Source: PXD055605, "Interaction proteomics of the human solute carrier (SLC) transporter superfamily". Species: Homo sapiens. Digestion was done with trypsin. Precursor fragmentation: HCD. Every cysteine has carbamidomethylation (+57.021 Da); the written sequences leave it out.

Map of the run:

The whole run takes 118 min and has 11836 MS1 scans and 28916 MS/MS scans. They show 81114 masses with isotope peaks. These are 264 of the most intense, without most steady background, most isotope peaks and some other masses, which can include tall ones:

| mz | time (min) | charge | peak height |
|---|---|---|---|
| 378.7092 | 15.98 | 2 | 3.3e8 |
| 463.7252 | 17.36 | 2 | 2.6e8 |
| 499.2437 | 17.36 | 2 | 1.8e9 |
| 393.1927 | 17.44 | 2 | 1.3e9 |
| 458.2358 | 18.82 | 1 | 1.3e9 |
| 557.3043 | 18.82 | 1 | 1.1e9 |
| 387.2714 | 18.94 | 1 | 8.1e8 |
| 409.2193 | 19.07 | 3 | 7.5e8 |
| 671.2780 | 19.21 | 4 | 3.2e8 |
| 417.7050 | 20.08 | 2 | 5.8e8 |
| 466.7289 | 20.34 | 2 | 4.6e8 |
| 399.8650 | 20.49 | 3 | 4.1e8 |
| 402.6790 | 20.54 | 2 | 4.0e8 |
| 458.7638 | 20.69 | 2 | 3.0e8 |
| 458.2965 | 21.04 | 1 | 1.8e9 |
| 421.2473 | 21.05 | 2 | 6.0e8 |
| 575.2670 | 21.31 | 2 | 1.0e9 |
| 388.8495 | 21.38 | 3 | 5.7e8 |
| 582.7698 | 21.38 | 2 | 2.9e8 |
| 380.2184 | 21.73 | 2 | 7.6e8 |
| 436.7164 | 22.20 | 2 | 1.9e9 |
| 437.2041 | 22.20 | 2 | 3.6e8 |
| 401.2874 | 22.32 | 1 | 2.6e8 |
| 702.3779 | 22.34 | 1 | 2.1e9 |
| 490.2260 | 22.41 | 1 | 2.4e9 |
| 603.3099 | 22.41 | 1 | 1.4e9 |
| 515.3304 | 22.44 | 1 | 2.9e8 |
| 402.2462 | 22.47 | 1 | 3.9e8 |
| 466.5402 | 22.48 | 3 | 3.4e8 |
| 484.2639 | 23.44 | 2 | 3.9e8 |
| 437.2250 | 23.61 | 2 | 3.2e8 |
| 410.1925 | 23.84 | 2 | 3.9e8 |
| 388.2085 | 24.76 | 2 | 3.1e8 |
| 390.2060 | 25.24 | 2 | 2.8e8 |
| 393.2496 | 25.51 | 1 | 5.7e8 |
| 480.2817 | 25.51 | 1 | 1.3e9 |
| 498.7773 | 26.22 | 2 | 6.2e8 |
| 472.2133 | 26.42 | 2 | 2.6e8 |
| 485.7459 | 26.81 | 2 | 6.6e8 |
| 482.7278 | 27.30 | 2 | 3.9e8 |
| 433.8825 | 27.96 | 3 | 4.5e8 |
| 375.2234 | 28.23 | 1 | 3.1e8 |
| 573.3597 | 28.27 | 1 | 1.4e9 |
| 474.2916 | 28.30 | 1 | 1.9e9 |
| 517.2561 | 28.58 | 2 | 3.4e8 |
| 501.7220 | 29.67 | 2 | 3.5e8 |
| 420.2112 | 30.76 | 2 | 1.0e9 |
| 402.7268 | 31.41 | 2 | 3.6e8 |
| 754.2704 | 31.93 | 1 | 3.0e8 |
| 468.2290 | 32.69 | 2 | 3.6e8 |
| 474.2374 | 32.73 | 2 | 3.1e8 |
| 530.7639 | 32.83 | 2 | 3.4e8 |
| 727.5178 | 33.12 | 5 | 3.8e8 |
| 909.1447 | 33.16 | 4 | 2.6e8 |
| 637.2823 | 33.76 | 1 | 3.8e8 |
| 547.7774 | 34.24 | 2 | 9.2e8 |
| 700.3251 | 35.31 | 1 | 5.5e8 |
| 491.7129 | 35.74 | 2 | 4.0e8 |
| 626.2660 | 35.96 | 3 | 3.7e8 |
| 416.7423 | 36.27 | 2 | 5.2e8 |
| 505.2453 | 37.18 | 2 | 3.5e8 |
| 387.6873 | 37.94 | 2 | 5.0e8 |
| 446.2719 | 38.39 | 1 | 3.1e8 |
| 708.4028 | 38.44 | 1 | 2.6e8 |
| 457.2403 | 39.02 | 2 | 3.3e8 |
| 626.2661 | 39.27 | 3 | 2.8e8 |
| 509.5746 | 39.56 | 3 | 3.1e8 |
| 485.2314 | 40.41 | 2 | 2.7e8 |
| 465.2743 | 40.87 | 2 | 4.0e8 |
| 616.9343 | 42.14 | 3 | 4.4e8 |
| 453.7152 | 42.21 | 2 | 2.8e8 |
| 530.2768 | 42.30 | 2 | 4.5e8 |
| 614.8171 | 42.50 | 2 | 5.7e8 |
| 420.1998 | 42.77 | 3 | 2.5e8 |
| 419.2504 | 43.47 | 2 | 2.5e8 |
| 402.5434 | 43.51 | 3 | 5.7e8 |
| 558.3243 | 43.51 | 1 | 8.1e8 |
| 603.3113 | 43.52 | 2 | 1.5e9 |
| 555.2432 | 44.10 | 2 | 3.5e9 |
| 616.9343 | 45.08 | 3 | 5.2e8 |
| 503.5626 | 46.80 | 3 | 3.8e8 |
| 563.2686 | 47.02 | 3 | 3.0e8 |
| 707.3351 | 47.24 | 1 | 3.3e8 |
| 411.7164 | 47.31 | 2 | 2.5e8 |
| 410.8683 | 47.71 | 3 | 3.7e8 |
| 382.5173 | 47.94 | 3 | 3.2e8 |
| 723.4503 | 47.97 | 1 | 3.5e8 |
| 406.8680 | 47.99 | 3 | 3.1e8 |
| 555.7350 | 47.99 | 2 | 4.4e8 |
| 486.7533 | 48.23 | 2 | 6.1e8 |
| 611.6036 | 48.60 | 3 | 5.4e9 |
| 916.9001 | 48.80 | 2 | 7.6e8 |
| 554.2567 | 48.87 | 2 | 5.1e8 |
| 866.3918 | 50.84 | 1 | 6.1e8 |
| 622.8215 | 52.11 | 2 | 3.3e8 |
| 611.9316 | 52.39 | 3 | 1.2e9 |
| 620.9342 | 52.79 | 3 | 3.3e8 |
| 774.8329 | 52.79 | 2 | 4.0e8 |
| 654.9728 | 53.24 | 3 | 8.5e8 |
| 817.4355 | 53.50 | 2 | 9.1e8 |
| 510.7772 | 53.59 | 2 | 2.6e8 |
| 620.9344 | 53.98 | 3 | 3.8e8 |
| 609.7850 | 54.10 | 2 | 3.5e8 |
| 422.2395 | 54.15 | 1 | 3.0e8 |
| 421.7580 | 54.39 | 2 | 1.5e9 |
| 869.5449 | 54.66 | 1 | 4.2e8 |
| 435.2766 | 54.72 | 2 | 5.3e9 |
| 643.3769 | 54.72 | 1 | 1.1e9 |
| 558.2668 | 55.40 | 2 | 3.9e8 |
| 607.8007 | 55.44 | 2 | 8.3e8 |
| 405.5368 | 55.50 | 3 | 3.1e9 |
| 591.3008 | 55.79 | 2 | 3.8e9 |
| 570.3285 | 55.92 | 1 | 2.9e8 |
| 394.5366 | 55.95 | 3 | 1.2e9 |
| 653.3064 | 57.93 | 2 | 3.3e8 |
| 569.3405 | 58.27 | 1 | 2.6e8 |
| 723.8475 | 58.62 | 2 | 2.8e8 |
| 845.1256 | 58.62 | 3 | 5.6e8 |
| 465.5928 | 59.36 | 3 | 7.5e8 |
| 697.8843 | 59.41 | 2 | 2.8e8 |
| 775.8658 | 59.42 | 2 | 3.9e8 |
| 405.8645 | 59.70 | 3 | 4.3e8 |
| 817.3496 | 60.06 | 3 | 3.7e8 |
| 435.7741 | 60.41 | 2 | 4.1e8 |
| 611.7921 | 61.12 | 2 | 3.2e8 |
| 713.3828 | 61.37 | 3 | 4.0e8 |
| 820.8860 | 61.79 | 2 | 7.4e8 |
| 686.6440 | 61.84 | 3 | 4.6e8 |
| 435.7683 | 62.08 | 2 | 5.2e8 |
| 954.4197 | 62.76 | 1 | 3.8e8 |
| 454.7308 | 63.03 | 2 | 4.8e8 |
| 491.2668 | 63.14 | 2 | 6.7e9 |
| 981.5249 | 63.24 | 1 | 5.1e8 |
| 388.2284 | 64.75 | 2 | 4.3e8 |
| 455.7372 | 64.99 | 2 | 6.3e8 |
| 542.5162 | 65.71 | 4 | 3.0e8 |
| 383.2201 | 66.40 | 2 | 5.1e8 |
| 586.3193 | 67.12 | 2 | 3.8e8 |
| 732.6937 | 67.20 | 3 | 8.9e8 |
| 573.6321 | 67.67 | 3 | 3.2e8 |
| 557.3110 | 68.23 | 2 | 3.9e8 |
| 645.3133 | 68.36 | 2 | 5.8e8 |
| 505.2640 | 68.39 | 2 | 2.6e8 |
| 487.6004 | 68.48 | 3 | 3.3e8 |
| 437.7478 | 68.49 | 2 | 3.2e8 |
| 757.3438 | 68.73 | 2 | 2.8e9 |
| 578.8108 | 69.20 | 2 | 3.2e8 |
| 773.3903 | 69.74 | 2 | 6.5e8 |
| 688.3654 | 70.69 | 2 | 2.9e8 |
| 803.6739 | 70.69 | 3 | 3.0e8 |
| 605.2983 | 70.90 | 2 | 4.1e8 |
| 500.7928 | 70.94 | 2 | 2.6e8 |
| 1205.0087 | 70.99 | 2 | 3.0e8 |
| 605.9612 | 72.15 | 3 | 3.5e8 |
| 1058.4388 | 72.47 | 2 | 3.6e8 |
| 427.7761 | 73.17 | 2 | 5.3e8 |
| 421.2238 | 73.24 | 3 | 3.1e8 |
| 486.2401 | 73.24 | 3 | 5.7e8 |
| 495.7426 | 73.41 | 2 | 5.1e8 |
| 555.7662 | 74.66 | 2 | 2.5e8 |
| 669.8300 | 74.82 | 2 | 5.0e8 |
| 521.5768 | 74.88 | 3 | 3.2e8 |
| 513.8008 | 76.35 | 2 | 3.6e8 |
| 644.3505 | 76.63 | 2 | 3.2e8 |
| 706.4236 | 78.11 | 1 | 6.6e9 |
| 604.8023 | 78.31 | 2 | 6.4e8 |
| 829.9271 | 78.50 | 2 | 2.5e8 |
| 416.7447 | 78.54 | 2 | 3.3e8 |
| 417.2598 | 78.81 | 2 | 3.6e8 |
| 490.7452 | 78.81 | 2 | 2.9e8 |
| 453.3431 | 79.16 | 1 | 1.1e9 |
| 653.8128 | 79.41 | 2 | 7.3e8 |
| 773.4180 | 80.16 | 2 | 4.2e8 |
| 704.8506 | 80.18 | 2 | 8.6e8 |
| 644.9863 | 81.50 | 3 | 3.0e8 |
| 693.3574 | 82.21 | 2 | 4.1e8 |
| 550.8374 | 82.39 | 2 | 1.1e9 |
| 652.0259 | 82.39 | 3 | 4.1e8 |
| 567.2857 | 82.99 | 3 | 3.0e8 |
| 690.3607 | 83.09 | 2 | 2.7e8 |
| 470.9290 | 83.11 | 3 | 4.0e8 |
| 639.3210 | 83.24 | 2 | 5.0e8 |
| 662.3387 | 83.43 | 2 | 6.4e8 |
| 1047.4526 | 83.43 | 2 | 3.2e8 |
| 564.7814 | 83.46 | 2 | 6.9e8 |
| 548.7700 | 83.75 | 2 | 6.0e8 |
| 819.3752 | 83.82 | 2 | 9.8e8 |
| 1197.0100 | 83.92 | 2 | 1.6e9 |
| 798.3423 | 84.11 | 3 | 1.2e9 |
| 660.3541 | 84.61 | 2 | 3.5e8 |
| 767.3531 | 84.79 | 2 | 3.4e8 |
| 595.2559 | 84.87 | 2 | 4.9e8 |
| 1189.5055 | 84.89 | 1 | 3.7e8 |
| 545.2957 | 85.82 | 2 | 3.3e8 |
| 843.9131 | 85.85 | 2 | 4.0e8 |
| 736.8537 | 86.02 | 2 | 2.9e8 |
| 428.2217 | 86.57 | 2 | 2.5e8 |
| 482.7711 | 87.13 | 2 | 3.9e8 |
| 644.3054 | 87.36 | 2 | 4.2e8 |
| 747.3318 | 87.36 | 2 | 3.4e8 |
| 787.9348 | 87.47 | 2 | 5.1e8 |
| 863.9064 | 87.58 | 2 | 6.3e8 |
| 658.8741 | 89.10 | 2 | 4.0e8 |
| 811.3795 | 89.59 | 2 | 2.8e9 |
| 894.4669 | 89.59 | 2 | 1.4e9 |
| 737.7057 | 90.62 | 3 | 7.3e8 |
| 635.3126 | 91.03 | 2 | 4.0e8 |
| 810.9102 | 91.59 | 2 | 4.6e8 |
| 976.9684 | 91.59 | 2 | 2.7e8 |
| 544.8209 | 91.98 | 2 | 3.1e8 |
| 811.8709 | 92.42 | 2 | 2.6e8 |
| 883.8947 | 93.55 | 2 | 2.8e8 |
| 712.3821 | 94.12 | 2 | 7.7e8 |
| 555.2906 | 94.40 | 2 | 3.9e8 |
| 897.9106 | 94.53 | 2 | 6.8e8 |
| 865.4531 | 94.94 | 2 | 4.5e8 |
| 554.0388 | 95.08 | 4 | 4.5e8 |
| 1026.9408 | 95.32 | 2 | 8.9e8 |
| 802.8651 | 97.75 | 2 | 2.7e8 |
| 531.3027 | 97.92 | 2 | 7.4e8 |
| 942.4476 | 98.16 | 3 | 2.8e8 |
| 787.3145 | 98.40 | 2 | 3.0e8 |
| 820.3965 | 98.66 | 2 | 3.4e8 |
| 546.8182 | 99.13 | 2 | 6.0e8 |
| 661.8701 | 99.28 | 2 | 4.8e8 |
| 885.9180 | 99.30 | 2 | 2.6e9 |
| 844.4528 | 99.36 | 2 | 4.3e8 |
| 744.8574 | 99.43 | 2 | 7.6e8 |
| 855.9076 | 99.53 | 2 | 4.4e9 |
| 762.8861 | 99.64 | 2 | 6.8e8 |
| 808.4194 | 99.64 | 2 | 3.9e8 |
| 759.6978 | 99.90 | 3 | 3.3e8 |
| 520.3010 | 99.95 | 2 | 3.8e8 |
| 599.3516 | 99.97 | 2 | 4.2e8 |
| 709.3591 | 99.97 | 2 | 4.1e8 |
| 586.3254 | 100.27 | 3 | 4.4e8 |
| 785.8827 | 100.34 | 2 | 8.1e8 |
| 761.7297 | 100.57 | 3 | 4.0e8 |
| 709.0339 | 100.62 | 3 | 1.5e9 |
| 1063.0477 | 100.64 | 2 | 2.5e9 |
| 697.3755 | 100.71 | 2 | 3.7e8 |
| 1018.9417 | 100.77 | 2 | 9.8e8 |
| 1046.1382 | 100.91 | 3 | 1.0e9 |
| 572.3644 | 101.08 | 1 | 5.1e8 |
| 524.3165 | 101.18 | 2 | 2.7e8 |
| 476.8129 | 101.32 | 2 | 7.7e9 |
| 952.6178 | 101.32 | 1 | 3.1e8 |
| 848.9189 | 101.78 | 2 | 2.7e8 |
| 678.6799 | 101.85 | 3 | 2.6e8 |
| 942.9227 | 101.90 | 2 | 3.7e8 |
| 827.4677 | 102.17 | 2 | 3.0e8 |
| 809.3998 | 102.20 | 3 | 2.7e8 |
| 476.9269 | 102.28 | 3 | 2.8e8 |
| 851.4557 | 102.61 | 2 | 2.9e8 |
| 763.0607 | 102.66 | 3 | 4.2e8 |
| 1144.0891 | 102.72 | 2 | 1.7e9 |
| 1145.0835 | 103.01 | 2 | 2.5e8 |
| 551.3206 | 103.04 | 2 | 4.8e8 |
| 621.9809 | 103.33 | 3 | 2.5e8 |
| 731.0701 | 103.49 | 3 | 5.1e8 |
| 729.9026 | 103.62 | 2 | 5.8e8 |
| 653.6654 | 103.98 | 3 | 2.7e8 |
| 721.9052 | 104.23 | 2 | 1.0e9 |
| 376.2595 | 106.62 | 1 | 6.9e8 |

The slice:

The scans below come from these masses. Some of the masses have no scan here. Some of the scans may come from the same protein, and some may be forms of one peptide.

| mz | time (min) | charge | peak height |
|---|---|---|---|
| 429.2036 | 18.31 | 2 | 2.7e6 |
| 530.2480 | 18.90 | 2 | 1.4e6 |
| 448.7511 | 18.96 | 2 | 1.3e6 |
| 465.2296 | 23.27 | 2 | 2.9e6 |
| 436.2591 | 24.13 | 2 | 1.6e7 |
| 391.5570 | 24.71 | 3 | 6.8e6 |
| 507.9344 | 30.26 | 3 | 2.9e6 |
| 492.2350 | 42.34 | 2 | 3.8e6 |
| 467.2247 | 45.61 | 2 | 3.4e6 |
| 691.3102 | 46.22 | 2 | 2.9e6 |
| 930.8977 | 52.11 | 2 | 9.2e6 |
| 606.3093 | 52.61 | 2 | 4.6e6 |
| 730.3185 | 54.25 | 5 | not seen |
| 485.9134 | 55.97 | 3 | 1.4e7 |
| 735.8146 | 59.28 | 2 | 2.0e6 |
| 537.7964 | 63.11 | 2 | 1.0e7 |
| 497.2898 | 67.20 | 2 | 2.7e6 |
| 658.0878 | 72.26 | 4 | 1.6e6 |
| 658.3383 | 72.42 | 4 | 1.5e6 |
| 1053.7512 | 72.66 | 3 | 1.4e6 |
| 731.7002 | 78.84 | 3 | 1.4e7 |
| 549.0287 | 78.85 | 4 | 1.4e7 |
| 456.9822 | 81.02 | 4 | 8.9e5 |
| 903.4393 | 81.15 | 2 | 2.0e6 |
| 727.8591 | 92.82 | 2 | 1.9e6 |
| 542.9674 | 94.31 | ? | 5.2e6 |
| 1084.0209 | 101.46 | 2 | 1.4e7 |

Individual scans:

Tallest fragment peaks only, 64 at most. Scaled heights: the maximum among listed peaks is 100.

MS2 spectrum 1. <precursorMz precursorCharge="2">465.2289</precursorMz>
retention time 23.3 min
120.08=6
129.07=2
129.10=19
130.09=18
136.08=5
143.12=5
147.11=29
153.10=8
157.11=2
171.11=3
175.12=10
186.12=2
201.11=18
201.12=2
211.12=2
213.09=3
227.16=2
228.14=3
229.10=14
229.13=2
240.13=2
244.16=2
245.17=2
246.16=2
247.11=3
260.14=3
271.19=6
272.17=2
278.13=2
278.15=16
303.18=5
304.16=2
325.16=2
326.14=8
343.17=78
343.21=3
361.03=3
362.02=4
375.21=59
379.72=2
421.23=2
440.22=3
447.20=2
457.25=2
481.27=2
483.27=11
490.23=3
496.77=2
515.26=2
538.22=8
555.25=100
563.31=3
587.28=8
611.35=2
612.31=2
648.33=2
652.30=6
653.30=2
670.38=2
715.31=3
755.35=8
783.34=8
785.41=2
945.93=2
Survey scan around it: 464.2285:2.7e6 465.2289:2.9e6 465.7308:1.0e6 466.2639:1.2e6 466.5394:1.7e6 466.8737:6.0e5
Ions assigned:
y1 147.11
y2 278.15
y3 375.21
y4 490.23
y5 587.28
b2 228.14
b3 343.17
b4 440.22
b5 555.25
b5++ 278.13
b6 652.30
b7 783.34
y1-H2O 129.10
y1-NH3 130.09
y2-H2O 260.14
b2-NH3 211.12
b3-H2O 325.16
b3-NH3 326.14
b5-NH3 538.22
a7 755.35
internal PM-CO 201.11
internal DP 213.09
internal PM 229.10
Possible sequences:
* RADPDPMK: 99%
From: Disintegrin and metalloproteinase domain-containing protein 17 (ADAM17, P78536)

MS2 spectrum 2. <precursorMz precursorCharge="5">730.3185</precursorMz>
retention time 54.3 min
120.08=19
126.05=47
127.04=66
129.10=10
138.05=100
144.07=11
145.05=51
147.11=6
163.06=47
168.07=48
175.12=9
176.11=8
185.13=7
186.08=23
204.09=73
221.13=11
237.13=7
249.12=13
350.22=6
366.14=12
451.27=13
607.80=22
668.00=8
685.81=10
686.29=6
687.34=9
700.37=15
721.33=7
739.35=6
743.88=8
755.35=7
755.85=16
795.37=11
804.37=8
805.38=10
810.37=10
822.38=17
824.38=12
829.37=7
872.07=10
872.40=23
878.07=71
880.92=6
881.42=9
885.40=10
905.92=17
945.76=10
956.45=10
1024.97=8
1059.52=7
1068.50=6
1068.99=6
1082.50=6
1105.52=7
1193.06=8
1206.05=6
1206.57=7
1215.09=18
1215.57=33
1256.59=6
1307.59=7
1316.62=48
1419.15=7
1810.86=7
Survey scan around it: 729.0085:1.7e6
Ions assigned:
y1 147.11
y9 1059.52
y13++ 755.85
y14++ 804.37
b2 249.12
b6 721.33
b7 822.38
b10 1105.52
b12++ 685.81
y1-H2O 129.10
y11-NH3 1307.59
y14-H2O++ 795.37
b19-H2O++ 1082.50
a2 221.13
oxonium HexNAc fragment 138.05
oxonium HexNAc fragment 144.07
oxonium HexNAc-2H2O 168.07
oxonium HexNAc-H2O 186.08
oxonium HexNAc 204.09
oxonium HexHexNAc 366.14
Y0+++ 810.37
Y1+++ 878.07
Y2+++ 945.76
Y0++ 1215.09
Y1++ 1316.62
imm F 120.08
Possible sequences:
* FTFTSHTPGEHQICLHSN[Glycan:HexNAc2Hex5]STK at M+2: 90%
From: Transmembrane emp24 domain-containing protein 9 (TMED9, Q9BVK6)

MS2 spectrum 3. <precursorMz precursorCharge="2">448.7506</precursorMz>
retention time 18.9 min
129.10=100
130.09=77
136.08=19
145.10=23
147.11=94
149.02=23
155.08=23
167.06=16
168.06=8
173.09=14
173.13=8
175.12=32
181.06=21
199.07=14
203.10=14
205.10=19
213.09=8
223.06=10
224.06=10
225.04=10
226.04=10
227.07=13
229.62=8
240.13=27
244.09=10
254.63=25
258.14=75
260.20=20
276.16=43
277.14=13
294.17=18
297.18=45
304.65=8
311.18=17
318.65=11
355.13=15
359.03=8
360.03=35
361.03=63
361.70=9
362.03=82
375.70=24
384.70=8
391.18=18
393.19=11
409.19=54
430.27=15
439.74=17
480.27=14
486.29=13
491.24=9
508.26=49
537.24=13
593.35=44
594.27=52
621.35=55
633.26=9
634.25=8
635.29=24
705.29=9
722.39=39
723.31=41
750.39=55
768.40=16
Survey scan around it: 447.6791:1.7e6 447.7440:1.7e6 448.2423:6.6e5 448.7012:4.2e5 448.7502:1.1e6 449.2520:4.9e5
Ions assigned:
y1 147.11
y2 276.16
b2 294.17
b3 409.19
b4 508.26
b4++ 254.63
b5 621.35
b5++ 311.18
b6 750.39
b6++ 375.70
y1-H2O 129.10
y1-NH3 130.09
y2-H2O 258.14
b2-NH3 277.14
b3-H2O 391.18
b4-NH3 491.24
a4 480.27
a5 593.35
a6 722.39
Possible sequences:
* HRDVIEK: 90%
From: Stearoyl-CoA desaturase 5 (SCD5, Q86SK9)
Apparently also in the isolation window: ATEGSGSMR, charge 2, m/z 448.20; its peaks: b2 173.09, y1 175.12, y3 393.19, y5 537.24, y6 594.27, y7 723.31

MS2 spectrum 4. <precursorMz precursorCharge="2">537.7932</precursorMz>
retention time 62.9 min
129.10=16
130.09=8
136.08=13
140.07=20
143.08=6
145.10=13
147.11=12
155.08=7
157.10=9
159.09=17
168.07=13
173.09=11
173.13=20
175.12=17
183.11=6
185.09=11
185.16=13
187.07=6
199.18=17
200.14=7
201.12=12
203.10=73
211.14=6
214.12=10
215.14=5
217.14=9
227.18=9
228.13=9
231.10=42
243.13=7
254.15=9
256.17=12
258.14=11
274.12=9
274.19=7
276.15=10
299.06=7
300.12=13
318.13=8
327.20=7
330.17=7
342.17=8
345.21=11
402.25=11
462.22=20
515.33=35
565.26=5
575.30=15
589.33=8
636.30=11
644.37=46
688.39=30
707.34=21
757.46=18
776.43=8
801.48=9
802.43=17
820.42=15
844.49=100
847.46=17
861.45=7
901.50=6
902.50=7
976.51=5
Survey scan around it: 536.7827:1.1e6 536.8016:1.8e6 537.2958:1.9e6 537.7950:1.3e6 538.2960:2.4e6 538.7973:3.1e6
Ions assigned:
y1 175.12
y2 274.19
y3 402.25
y4 515.33
y5 644.37
y6 757.46
y7 844.49
b2 231.10
b3 318.13
b3-H2O 300.12
a2 203.10
internal ESL 330.17
Possible sequences:
* TESLELQVR: 99%
From: Extended synaptotagmin-1 (ESYT1, Q9BSJ8)

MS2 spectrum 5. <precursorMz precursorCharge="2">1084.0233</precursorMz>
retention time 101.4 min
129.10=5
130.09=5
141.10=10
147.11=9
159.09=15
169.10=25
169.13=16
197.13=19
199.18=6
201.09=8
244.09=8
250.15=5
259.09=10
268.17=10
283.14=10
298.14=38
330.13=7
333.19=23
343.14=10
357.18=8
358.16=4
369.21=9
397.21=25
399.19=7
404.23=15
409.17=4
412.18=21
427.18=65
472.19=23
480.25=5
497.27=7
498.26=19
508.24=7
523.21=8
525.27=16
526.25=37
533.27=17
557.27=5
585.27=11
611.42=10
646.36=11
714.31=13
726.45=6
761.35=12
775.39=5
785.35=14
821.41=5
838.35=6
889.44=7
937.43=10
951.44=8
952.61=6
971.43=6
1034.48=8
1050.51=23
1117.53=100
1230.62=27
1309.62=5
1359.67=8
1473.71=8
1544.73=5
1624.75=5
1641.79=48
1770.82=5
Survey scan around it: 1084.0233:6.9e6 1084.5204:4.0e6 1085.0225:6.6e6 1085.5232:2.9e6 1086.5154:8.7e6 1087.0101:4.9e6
Ions assigned:
y1 147.11
y2 333.19
y3 404.23
y4 533.27
y5 646.36
y7 889.44
y9 1117.53
y10 1230.62
y11 1359.67
y12 1473.71
y13 1544.73
y14 1641.79
y14++ 821.41
y15 1770.82
y18++ 1034.48
b2 197.13
b3 268.17
b4 397.21
b5 526.25
b9 937.43
b10 1050.51
y1-H2O 129.10
y1-NH3 130.09
y14-NH3 1624.75
b3-H2O 250.15
b5-H2O 508.24
a2 169.13
a4 369.21
a5 498.26
internal PA-CO 141.10
internal PA 169.10
internal AE 201.09
internal NE 244.09
internal EE 259.09
internal PAN 283.14
internal PAE 298.14
internal AEE 330.13
internal PMN 343.14
internal NEL 357.18
internal EPAN 412.18
internal PAEE 427.18
internal PMNE 472.19
internal PANEL 525.27
internal PMNEI 585.27
internal PMNEIE 714.31
imm W 159.09
Possible sequences:
* VPAEEPANELPMNEIEAWK: 99%
From: 5'-3' exonuclease PLD3 (PLD3, Q8IV08)

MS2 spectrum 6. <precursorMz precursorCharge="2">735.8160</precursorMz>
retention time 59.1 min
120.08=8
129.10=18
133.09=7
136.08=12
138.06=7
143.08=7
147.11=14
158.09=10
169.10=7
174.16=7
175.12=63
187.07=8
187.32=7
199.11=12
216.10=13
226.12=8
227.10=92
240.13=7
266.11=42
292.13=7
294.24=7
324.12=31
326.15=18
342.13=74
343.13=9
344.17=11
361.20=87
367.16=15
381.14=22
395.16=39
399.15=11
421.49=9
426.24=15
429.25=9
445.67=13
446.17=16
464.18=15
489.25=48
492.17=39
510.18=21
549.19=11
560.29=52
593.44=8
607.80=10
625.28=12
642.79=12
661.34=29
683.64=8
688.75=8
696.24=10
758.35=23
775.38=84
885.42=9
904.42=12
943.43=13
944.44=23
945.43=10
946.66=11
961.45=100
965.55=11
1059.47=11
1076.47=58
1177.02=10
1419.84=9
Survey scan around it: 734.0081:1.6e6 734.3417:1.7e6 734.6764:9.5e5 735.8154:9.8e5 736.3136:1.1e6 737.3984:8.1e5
Ions assigned:
y1 175.12
y2 361.20
y3 489.25
y4 560.29
y5 661.34
y6 775.38
y7 904.42
y8 961.45
y9 1076.47
b3 266.11
b4 395.16
b5 510.18
b7 696.24
y1-NH3 158.09
y2-NH3 344.17
y6-NH3 758.35
y8-H2O 943.43
b5-H2O 492.17
b6-H2O 549.19
a4 367.16
internal GE 187.07
internal PE-CO 199.11
internal NT 216.10
internal PE 227.10
internal PED-H2O 324.12
internal PED 342.13
internal GPED 399.15
Possible sequences:
* [Gln->pyro-Glu]-QGPEDGENTAQWR: 99%
From: Presenilin-2 (PSEN2, P49810)

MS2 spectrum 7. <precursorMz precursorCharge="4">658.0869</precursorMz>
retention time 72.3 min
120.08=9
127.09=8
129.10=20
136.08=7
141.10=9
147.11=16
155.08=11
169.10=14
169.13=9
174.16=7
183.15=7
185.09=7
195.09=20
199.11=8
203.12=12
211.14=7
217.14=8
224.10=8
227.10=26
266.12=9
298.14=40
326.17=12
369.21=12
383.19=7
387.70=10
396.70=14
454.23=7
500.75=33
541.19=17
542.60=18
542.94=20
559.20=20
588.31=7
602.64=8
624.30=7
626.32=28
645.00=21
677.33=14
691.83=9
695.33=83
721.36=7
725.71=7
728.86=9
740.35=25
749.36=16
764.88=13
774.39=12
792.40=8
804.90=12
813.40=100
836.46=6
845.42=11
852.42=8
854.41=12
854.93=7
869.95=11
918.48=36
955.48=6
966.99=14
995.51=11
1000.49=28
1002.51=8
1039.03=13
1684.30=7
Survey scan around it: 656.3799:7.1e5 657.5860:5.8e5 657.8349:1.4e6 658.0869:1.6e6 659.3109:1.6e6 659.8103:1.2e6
Ions assigned:
y1 147.11
y6 774.39
y6++ 387.70
y8 1000.49
y8++ 500.75
y12++ 721.36
y13++ 764.88
y14++ 813.40
y14+++ 542.60
y15++ 869.95
y16++ 918.48
y17++ 966.99
y17+++ 645.00
y18++ 995.51
y19++ 1039.03
b2 169.10
b3 298.14
b5 454.23
b8 695.33
b9 792.40
b11 1002.51
y1-H2O 129.10
y14-NH3++ 804.90
b8-H2O 677.33
a2 141.10
internal GP-CO 127.09
internal GP 155.08
internal PL-CO 183.15
internal PS 185.09
internal PE-CO 199.11
internal PL 211.14
internal PE 227.10
internal PEV 326.17
internal PEVG 383.19
internal PSGLRD 626.32
y14+++ 13C 542.94
Possible sequences:
* APEVGPSGPPLPSGLRDPECRPVDK at M+2: 98%
From: Low-density lipoprotein receptor-related protein 3 (LRP3, O75074)

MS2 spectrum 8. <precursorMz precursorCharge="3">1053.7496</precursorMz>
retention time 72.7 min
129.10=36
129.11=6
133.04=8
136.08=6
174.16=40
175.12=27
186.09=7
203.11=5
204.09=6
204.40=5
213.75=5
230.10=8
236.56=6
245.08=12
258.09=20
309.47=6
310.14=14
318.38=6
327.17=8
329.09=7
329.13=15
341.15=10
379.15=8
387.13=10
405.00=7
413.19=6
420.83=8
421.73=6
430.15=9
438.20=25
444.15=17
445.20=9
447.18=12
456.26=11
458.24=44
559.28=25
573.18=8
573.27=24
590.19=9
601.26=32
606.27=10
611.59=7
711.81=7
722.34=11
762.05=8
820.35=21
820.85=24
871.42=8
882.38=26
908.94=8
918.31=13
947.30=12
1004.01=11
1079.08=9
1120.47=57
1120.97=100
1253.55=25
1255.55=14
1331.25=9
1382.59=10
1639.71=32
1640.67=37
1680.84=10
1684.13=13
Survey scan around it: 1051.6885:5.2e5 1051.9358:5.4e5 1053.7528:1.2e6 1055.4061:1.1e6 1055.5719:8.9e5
Ions assigned:
y1 175.12
y4 458.24
y5 559.28
y6 722.34
y7 882.38
y12 1253.55
y13 1382.59
y15++ 820.35
y20++ 1120.47
b2 245.08
b4 430.15
b5 590.19
b8 918.31
internal PPD 310.14
internal CPA 329.13
internal PDQ 341.15
internal PCE 387.13
internal PPDQ 438.20
internal PCEG 444.15
internal PPDQY 601.26
imm C(cam) 133.04
imm Y 136.08
y15++ 13C 820.85
y20++ 13C 1120.97
Possible sequences:
* DEQGCPACPPDQYPCEGGSGLCYTPADR at M+2: 85%
From: Low-density lipoprotein receptor-related protein 3 (LRP3, O75074)

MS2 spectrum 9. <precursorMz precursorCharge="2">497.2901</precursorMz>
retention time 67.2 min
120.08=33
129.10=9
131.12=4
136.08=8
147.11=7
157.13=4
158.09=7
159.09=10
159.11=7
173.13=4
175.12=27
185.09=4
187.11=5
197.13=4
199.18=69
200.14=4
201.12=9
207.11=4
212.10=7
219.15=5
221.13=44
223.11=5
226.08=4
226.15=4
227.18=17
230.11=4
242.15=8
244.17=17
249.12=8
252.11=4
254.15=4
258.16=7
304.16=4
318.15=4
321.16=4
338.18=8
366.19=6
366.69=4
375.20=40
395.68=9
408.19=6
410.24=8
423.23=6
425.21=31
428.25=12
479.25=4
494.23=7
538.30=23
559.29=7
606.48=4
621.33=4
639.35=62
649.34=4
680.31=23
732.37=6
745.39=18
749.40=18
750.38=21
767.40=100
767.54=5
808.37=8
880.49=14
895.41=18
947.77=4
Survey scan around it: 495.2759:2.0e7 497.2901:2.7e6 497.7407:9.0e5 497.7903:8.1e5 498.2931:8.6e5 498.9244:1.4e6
Ions assigned:
y1 175.12
y2 338.18
y3 425.21
y4 538.30
y5 639.35
y6 767.40
y7 880.49
b2 227.18
y1-NH3 158.09
y2-NH3 321.16
y3-NH3 408.19
y5-H2O 621.33
y6-H2O 749.40
y6-NH3 750.38
y6-H2O++ 375.20
a2 199.18
internal LS-CO 173.13
internal LS 201.12
internal QT-H2O 212.10
internal QT 230.11
internal LQ 242.15
imm Y 136.08
Possible sequences:
* LLQTLSYR: 99%
From: Low-density lipoprotein receptor-related protein 3 (LRP3, O75074)

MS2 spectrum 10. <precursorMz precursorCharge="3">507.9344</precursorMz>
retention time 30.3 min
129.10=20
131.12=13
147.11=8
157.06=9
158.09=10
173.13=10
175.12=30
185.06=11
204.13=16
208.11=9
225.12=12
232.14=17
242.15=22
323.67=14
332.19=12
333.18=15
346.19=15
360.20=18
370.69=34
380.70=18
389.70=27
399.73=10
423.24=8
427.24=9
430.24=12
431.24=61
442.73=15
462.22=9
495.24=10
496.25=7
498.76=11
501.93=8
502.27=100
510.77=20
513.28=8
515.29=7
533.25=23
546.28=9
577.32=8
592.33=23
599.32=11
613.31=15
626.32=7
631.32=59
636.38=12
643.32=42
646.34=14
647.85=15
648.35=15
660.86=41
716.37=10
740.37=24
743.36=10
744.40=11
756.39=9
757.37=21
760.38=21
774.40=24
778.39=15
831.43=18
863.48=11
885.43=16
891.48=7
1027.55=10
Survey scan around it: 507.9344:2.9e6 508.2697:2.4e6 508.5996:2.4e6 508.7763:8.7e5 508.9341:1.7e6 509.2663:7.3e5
Ions assigned:
y1 175.12
y2 232.14
y3 360.20
y4 431.24
y5 502.27
y6 631.32
y7 744.40
y8 831.43
y10 1027.55
y11++ 592.33
y12++ 660.86
b4 495.24
b6++ 346.19
b7 778.39
b7++ 389.70
b8 891.48
b9++ 510.77
b10++ 546.28
y1-NH3 158.09
y6-H2O 613.31
b2-NH3 185.06
b7-H2O 760.38
b7-H2O++ 380.70
a8 863.48
precursor-H2O+++ 501.93
Possible sequences:
* SNHRPVSLEAAQGR: 99%
From: Low-density lipoprotein receptor-related protein 3 (LRP3, O75074)

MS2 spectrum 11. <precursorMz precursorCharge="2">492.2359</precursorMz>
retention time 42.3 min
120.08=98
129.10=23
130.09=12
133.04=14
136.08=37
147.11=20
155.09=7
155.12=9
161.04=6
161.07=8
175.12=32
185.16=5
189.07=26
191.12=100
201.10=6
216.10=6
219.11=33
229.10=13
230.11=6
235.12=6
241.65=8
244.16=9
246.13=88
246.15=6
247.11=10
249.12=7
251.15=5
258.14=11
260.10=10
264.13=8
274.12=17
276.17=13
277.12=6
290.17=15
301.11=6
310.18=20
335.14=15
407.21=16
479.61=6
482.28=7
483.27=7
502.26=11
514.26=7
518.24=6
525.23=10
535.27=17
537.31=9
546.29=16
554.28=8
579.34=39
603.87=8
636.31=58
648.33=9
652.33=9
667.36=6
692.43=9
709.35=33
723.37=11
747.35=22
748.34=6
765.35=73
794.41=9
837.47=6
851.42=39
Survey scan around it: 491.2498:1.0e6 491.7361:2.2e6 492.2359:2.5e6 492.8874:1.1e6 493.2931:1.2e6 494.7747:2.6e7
Ions assigned:
y1 175.12
y2 276.17
y3 407.21
y4 535.27
y5 636.31
y6 765.35
b2 219.11
y4-NH3 518.24
y6-H2O 747.35
b2-H2O 201.10
a2 191.12
internal TQ 230.11
internal FE-CO 249.12
internal QM 260.10
internal FE 277.12
imm F 120.08
Possible sequences:
* AFETQMTR: 99%
From: Low-density lipoprotein receptor-related protein 3 (LRP3, O75074)

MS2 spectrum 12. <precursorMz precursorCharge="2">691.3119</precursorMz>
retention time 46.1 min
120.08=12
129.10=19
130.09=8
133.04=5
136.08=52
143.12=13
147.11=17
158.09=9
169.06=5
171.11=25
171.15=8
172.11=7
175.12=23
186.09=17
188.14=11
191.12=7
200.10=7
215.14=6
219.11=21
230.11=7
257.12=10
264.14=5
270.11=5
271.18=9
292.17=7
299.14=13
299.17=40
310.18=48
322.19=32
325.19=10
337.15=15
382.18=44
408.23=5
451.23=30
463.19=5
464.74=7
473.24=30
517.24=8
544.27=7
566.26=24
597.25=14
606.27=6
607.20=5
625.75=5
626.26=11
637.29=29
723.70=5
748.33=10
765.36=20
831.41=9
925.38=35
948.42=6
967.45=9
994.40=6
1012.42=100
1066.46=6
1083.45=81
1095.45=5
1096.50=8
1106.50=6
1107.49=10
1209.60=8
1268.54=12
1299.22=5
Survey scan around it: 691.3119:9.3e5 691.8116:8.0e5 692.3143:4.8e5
Ions assigned:
y1 175.12
y2 322.19
y3 451.23
y4 566.26
y5 637.29
y6 765.36
y7 925.38
y7++ 463.19
y8 1012.42
y9 1083.45
y11 1268.54
b2 171.11
b3 299.17
y1-NH3 158.09
y6-NH3 748.33
y8-H2O 994.40
y10-H2O++ 597.25
y11-NH3++ 626.26
a2 143.12
a3 271.18
internal QA-CO 172.11
internal GQ 186.09
internal QA 200.10
internal GQA 257.12
imm F 120.08
imm C(cam) 133.04
Possible sequences:
* LGQASCQADEFR: 99%
From: Low-density lipoprotein receptor-related protein 3 (LRP3, O75074)

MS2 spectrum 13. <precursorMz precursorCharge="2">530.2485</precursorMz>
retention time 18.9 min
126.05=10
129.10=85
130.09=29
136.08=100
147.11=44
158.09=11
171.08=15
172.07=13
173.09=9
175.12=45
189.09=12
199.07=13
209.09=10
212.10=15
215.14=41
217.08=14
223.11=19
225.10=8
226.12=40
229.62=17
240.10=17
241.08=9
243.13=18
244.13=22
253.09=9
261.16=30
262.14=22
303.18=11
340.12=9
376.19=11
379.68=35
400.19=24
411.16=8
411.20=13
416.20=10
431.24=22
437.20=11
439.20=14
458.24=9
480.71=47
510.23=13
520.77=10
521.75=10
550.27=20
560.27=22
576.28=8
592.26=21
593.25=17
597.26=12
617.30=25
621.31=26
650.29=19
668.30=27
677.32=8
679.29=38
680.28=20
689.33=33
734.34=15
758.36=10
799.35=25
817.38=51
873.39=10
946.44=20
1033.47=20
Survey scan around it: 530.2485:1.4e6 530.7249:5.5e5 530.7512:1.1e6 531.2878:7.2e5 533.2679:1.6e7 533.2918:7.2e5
Ions assigned:
y1 147.11
y2 261.16
y5 550.27
y6 621.31
y7 758.36
y7++ 379.68
y8 873.39
y8++ 437.20
y9++ 480.71
b4 439.20
b5 510.23
b6 597.26
b7 668.30
b8 799.35
y1-H2O 129.10
y1-NH3 130.09
y2-NH3 244.13
b7-H2O 650.29
a4 411.20
internal SDH 340.12
Possible sequences:
* VSDHASAMNK: 99%
From: Neutral amino acid transporter 9 (SLC38A9, Q8NBW4)

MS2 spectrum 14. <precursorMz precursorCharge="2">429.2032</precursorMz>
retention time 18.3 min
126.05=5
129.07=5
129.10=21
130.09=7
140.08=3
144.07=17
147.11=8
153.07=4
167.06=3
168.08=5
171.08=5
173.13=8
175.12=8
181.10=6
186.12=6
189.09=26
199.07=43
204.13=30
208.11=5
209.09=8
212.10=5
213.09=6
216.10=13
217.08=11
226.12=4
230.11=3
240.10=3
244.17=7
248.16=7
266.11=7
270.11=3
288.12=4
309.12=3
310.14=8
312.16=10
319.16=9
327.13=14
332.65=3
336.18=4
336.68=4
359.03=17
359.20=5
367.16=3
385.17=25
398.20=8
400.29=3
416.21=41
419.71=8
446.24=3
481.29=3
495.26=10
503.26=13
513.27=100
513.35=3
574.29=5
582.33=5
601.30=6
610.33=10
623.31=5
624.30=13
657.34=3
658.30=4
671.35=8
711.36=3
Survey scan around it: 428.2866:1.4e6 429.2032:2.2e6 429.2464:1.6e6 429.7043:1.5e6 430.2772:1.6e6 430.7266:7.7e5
Ions assigned:
y1 147.11
y2 204.13
y3 319.16
y4 416.21
y5 513.27
b2 217.08
y1-H2O 129.10
y1-NH3 130.09
y2-H2O 186.12
y4-H2O 398.20
y5-H2O 495.26
y6-H2O 623.31
y6-NH3 624.30
y6-H2O++ 312.16
b2-H2O 199.07
b3-H2O 327.13
a2 189.09
internal TQ-H2O 212.10
internal PD 213.09
internal QP 226.12
internal TQ 230.11
internal PDG 270.11
internal PPD 310.14
internal PPDG 367.16
Possible sequences:
* DTQPPDGK: 99%
From: Pleckstrin homology domain-containing family B member 2 (PLEKHB2, Q96CS7)

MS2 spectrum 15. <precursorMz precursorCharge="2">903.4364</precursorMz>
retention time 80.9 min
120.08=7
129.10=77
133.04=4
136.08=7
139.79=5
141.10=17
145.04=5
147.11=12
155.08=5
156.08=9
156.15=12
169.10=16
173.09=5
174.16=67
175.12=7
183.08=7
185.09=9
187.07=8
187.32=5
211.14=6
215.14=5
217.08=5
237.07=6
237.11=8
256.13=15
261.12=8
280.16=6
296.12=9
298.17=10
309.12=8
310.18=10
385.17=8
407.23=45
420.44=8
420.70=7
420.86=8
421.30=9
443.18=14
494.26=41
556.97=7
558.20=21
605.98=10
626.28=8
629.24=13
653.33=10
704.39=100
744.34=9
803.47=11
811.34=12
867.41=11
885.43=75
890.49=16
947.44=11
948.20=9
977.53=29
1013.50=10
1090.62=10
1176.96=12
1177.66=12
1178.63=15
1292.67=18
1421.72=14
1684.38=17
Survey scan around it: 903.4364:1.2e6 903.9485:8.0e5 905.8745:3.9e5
Ions assigned:
y1 147.11
y2 310.18
y3 407.23
y4 494.26
y6 704.39
y7 803.47
y8 890.49
y9 977.53
y10 1090.62
y11 1177.66
y12 1292.67
y13 1421.72
b2 169.10
b3 256.13
b4 385.17
b6 629.24
y1-H2O 129.10
b8-H2O 811.34
a2 141.10
internal PS 185.09
internal PI 211.14
internal SE 217.08
internal PY 261.12
internal PIS 298.17
internal PSEE 443.18
internal PSEED 558.20
imm Y 136.08
Possible sequences:
* APSEEDSLSSVPISPYK: 90%
From: Small ribosomal subunit protein mS40 (MRPS18B, Q9Y676)

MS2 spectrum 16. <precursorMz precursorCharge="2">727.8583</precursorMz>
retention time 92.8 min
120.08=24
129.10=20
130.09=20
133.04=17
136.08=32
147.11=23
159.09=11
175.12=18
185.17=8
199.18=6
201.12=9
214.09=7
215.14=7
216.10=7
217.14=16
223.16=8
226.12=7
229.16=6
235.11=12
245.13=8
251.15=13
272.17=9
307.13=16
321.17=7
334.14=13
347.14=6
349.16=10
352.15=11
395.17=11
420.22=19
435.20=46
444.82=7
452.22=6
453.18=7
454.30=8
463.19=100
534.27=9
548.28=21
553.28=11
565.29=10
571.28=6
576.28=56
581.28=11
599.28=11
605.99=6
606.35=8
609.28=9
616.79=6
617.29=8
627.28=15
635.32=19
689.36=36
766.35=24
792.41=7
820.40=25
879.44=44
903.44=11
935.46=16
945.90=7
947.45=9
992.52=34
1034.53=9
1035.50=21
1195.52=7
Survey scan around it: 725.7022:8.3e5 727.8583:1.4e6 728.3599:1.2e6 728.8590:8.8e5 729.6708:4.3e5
Ions assigned:
y1 147.11
y3 420.22
y4 534.27
y5 635.32
y6 766.35
y7 879.44
y8 992.52
y9++ 565.29
b4 463.19
b5 576.28
b6 689.36
b7 820.40
b9 1035.50
b10 1195.52
y1-H2O 129.10
y1-NH3 130.09
b8-H2O 903.44
b8-H2O++ 452.22
a4 435.20
a5 548.28
a7 792.41
internal TN 216.10
internal LM-CO 217.14
internal HL-CO 223.16
internal LM 245.13
internal HL 251.15
internal MTN 347.14
imm C(cam) 133.04
Possible sequences:
* [Gln->pyro-Glu]-QDVHLLMTNCIK: 99%
From: AP-1 complex subunit gamma-1 (AP1G1, O43747)

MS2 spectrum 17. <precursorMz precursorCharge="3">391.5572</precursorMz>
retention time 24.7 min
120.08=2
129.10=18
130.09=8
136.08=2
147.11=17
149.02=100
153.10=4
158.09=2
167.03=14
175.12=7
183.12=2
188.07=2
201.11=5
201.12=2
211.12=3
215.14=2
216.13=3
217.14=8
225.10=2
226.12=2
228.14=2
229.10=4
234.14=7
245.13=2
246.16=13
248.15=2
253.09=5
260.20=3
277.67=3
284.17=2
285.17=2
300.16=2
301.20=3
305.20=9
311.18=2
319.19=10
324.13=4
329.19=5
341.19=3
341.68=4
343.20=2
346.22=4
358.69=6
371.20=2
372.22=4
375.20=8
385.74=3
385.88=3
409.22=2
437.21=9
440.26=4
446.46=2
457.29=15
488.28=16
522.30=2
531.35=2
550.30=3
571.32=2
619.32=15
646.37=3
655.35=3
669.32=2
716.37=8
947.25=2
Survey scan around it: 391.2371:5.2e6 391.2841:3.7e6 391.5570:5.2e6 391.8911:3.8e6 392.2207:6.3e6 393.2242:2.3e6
Ions assigned:
y1 175.12
y2 246.16
y3 375.20
y4 488.28
y5 619.32
y6 716.37
y6++ 358.69
b2 228.14
b3 329.19
b4 457.29
b5++ 277.67
b6++ 343.20
y1-NH3 158.09
b2-NH3 211.12
b3-H2O 311.18
b4-NH3 440.26
a3 301.20
precursor-NH3+++ 385.88
Possible sequences:
* RATKPMIEAR: 99%
From: Stearoyl-CoA desaturase 5 (SCD5, Q86SK9)

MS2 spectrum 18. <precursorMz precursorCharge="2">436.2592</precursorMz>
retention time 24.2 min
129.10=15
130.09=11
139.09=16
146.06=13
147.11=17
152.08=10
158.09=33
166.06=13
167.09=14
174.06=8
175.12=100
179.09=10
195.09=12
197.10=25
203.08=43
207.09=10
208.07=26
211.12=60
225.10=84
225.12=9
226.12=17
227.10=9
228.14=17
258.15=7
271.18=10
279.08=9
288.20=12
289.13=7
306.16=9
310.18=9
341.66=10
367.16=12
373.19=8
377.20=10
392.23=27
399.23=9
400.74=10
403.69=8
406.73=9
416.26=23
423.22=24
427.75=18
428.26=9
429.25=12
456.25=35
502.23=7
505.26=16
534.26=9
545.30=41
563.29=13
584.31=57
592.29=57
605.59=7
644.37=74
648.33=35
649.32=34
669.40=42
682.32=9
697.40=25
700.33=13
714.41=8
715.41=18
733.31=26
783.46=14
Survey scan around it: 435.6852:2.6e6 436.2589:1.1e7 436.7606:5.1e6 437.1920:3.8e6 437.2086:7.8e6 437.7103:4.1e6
Ions assigned:
y1 175.12
y2 288.20
y3 416.26
y4 545.30
y5 644.37
y6++ 400.74
b2 228.14
b4 456.25
b5 584.31
b6 697.40
y1-NH3 158.09
y2-NH3 271.18
y6-NH3++ 392.23
b2-NH3 211.12
b3-NH3 310.18
a4 428.26
a6 669.40
precursor-NH3++ 427.75
Possible sequences:
* ARVEQLR: 90%
From: Transmembrane protein 161A (TMEM161A, Q9NX61)

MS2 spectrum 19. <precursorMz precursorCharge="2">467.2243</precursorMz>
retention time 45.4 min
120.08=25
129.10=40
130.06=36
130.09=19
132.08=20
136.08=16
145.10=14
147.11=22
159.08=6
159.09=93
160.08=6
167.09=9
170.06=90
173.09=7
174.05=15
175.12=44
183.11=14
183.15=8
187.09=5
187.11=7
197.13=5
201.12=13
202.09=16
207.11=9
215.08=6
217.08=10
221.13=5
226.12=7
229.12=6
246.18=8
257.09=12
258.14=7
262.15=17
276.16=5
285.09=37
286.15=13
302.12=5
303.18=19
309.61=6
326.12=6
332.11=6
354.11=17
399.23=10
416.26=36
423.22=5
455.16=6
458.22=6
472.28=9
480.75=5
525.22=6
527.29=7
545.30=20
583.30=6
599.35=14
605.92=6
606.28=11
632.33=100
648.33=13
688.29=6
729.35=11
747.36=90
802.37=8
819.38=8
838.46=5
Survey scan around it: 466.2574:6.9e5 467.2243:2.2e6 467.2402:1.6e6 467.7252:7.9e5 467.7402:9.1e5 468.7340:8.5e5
Ions assigned:
y1 175.12
y2 303.18
y3 416.26
y4 545.30
y5 632.33
y6 747.36
b2 302.12
y2-NH3 286.15
y3-NH3 399.23
y4-H2O 527.29
y6-H2O 729.35
precursor-H2O++ 458.22
internal SE 217.08
internal DSE 332.11
imm W 159.09
Possible sequences:
* WDSELQR: 99%
From: GPI-anchor transamidase component PIGT (PIGT, Q969N2)

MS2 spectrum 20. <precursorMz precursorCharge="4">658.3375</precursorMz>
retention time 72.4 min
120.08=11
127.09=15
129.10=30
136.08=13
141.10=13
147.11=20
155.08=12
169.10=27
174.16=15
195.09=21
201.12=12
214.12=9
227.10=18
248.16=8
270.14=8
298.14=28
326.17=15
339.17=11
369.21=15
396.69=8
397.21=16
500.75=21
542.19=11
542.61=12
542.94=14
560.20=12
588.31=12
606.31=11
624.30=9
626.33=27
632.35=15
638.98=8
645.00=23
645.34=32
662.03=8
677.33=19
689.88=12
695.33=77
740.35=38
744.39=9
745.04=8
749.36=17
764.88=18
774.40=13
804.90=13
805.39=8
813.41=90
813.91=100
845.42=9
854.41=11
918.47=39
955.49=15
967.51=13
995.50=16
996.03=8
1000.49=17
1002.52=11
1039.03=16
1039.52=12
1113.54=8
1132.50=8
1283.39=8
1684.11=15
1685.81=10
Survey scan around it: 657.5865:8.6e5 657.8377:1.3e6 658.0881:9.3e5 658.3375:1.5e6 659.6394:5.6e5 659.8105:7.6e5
Ions assigned:
y1 147.11
y6 774.40
y8 1000.49
y8++ 500.75
y13++ 764.88
y14++ 813.41
y14+++ 542.61
y16++ 918.47
y17+++ 645.00
y19++ 1039.03
b2 169.10
b3 298.14
b4 397.21
b8 695.33
b11 1002.52
y1-H2O 129.10
b8-H2O 677.33
a2 141.10
a3 270.14
a4 369.21
internal GP-CO 127.09
internal GP 155.08
internal PE 227.10
internal PEV 326.17
internal PSGP 339.17
internal PSGLRD 626.33
y14+++ 13C 542.94
y17+++ 13C 645.34
y14++ 13C 813.91
Possible sequences:
* APEVGPSGPPLPSGLRDPECRPVDK at M+3: 98%
From: Low-density lipoprotein receptor-related protein 3 (LRP3, O75074)

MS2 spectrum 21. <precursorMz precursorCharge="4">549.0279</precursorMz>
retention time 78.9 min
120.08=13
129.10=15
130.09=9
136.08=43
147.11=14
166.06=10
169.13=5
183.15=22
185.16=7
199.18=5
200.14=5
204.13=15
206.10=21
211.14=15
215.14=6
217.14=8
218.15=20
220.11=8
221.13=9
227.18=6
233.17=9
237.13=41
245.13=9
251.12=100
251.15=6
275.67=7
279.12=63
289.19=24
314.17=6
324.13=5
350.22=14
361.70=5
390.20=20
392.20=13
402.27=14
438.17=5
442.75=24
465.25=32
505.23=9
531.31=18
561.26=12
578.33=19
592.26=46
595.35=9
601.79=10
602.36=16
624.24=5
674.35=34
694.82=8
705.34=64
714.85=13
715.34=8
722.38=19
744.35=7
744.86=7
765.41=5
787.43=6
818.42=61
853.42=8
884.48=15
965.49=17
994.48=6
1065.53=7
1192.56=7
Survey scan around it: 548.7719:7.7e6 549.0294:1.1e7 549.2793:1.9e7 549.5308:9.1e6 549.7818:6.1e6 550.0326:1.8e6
Ions assigned:
y1 147.11
y2 218.15
y3 289.19
y4 402.27
y5 531.31
y6 602.36
y7 765.41
y9 994.48
y10 1065.53
y11++ 601.79
y13++ 694.82
y14++ 744.35
b2 237.13
b3 350.22
b4 465.25
b5 578.33
b13++ 714.85
y1-H2O 129.10
y1-NH3 130.09
y2-H2O 200.14
internal AEI 314.17
internal GEH 324.13
internal HAND 438.17
imm Y 136.08
y14++ 13C 744.86
Possible sequences:
* VHLDIQVGEHANDYAEIAAK: 99%
From: Transmembrane emp24 domain-containing protein 9 (TMED9, Q9BVK6)
Apparently also in the isolation window: MFILSDGEGK, charge 2, m/z 548.77; its peaks: y2 204.13, b2 279.12, y4 390.20, b3 392.20, y5 505.23, y6 592.26, y7 705.34, y8 818.42, y9 965.49

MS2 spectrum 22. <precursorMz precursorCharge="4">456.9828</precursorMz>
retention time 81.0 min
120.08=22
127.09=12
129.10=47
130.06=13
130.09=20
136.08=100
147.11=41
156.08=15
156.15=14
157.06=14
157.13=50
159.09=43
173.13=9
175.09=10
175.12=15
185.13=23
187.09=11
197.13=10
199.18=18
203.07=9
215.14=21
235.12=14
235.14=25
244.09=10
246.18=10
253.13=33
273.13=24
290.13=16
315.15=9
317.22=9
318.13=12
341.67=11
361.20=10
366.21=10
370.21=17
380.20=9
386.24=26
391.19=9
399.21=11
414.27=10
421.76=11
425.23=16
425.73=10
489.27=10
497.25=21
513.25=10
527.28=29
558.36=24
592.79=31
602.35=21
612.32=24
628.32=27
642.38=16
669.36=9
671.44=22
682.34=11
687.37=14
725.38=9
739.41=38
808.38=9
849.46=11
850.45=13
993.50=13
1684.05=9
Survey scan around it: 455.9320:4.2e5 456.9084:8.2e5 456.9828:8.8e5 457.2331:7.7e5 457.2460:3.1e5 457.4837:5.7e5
Ions assigned:
y1 147.11
y5 612.32
y6 725.38
y8 993.50
y8++ 497.25
y1-H2O 129.10
y1-NH3 130.09
a2 235.14
internal IEH 380.20
imm Y 136.08
Possible sequences:
* VYNENLVHMIEHAQK: 75%
From: Pre-mRNA-splicing factor SPF27 (BCAS2, O75934), if the peptide is right

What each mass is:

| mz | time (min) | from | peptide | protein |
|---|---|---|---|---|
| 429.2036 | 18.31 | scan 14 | DTQPPDGK | PLEKHB2 |
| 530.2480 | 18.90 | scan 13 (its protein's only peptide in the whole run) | VSDHASAMNK | SLC38A9 (rests on one peptide) |
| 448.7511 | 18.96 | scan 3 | HRDVIEK | SCD5 |
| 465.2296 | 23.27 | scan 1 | RADPDPMK | ADAM17 |
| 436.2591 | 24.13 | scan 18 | ARVEQLR | TMEM161A |
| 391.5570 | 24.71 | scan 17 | RATKPMIEAR | SCD5 |
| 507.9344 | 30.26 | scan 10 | SNHRPVSLEAAQGR | LRP3 |
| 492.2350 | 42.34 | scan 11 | AFETQMTR | LRP3 |
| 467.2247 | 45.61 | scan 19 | WDSELQR | PIGT |
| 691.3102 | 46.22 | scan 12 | LGQASCQADEFR | LRP3 |
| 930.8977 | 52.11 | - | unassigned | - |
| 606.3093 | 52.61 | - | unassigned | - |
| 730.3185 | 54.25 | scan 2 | FTFTSHTPGEHQICLHSN[Glycan:HexNAc2Hex5]STK at M+2 | TMED9 |
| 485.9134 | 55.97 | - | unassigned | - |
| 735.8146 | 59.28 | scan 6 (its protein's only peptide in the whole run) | [Gln->pyro-Glu]-QGPEDGENTAQWR | PSEN2 (rests on one peptide) |
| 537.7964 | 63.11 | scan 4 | TESLELQVR | ESYT1 |
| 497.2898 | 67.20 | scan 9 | LLQTLSYR | LRP3 |
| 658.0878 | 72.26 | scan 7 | APEVGPSGPPLPSGLRDPECRPVDK at M+2 | LRP3 |
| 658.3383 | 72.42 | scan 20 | APEVGPSGPPLPSGLRDPECRPVDK at M+3 | LRP3 |
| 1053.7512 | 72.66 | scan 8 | DEQGCPACPPDQYPCEGGSGLCYTPADR at M+2 | LRP3 |
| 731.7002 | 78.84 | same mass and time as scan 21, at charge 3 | VHLDIQVGEHANDYAEIAAK | TMED9 |
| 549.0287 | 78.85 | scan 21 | VHLDIQVGEHANDYAEIAAK | TMED9 |
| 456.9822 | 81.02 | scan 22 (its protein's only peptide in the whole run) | VYNENLVHMIEHAQK (uncertain) | BCAS2, if the peptide is right (rests on one peptide) |
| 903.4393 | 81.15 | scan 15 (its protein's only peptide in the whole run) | APSEEDSLSSVPISPYK | MRPS18B (rests on one peptide) |
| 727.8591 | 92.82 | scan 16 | [Gln->pyro-Glu]-QDVHLLMTNCIK | AP1G1 |
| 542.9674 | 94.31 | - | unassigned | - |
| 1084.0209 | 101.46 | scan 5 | VPAEEPANELPMNEIEAWK | PLD3 |

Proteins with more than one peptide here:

- Scans 2 and 21: 2 peptides of Transmembrane emp24 domain-containing protein 9 (TMED9, Q9BVK6). These scans cover residues 108-128 and 139-158 of its 235 residues.
- Scans 3 and 17: 2 peptides of Stearoyl-CoA desaturase 5 (SCD5, Q86SK9). These scans cover residues 164-170 and 312-321 of its 330 residues.
- Scans 7, 8, 9, 10, 11, 12 and 20: 6 peptides of Low-density lipoprotein receptor-related protein 3 (LRP3, O75074). These scans cover residues 161-172, 321-342, 409-436, 532-539 and 674-698 of its 770 residues.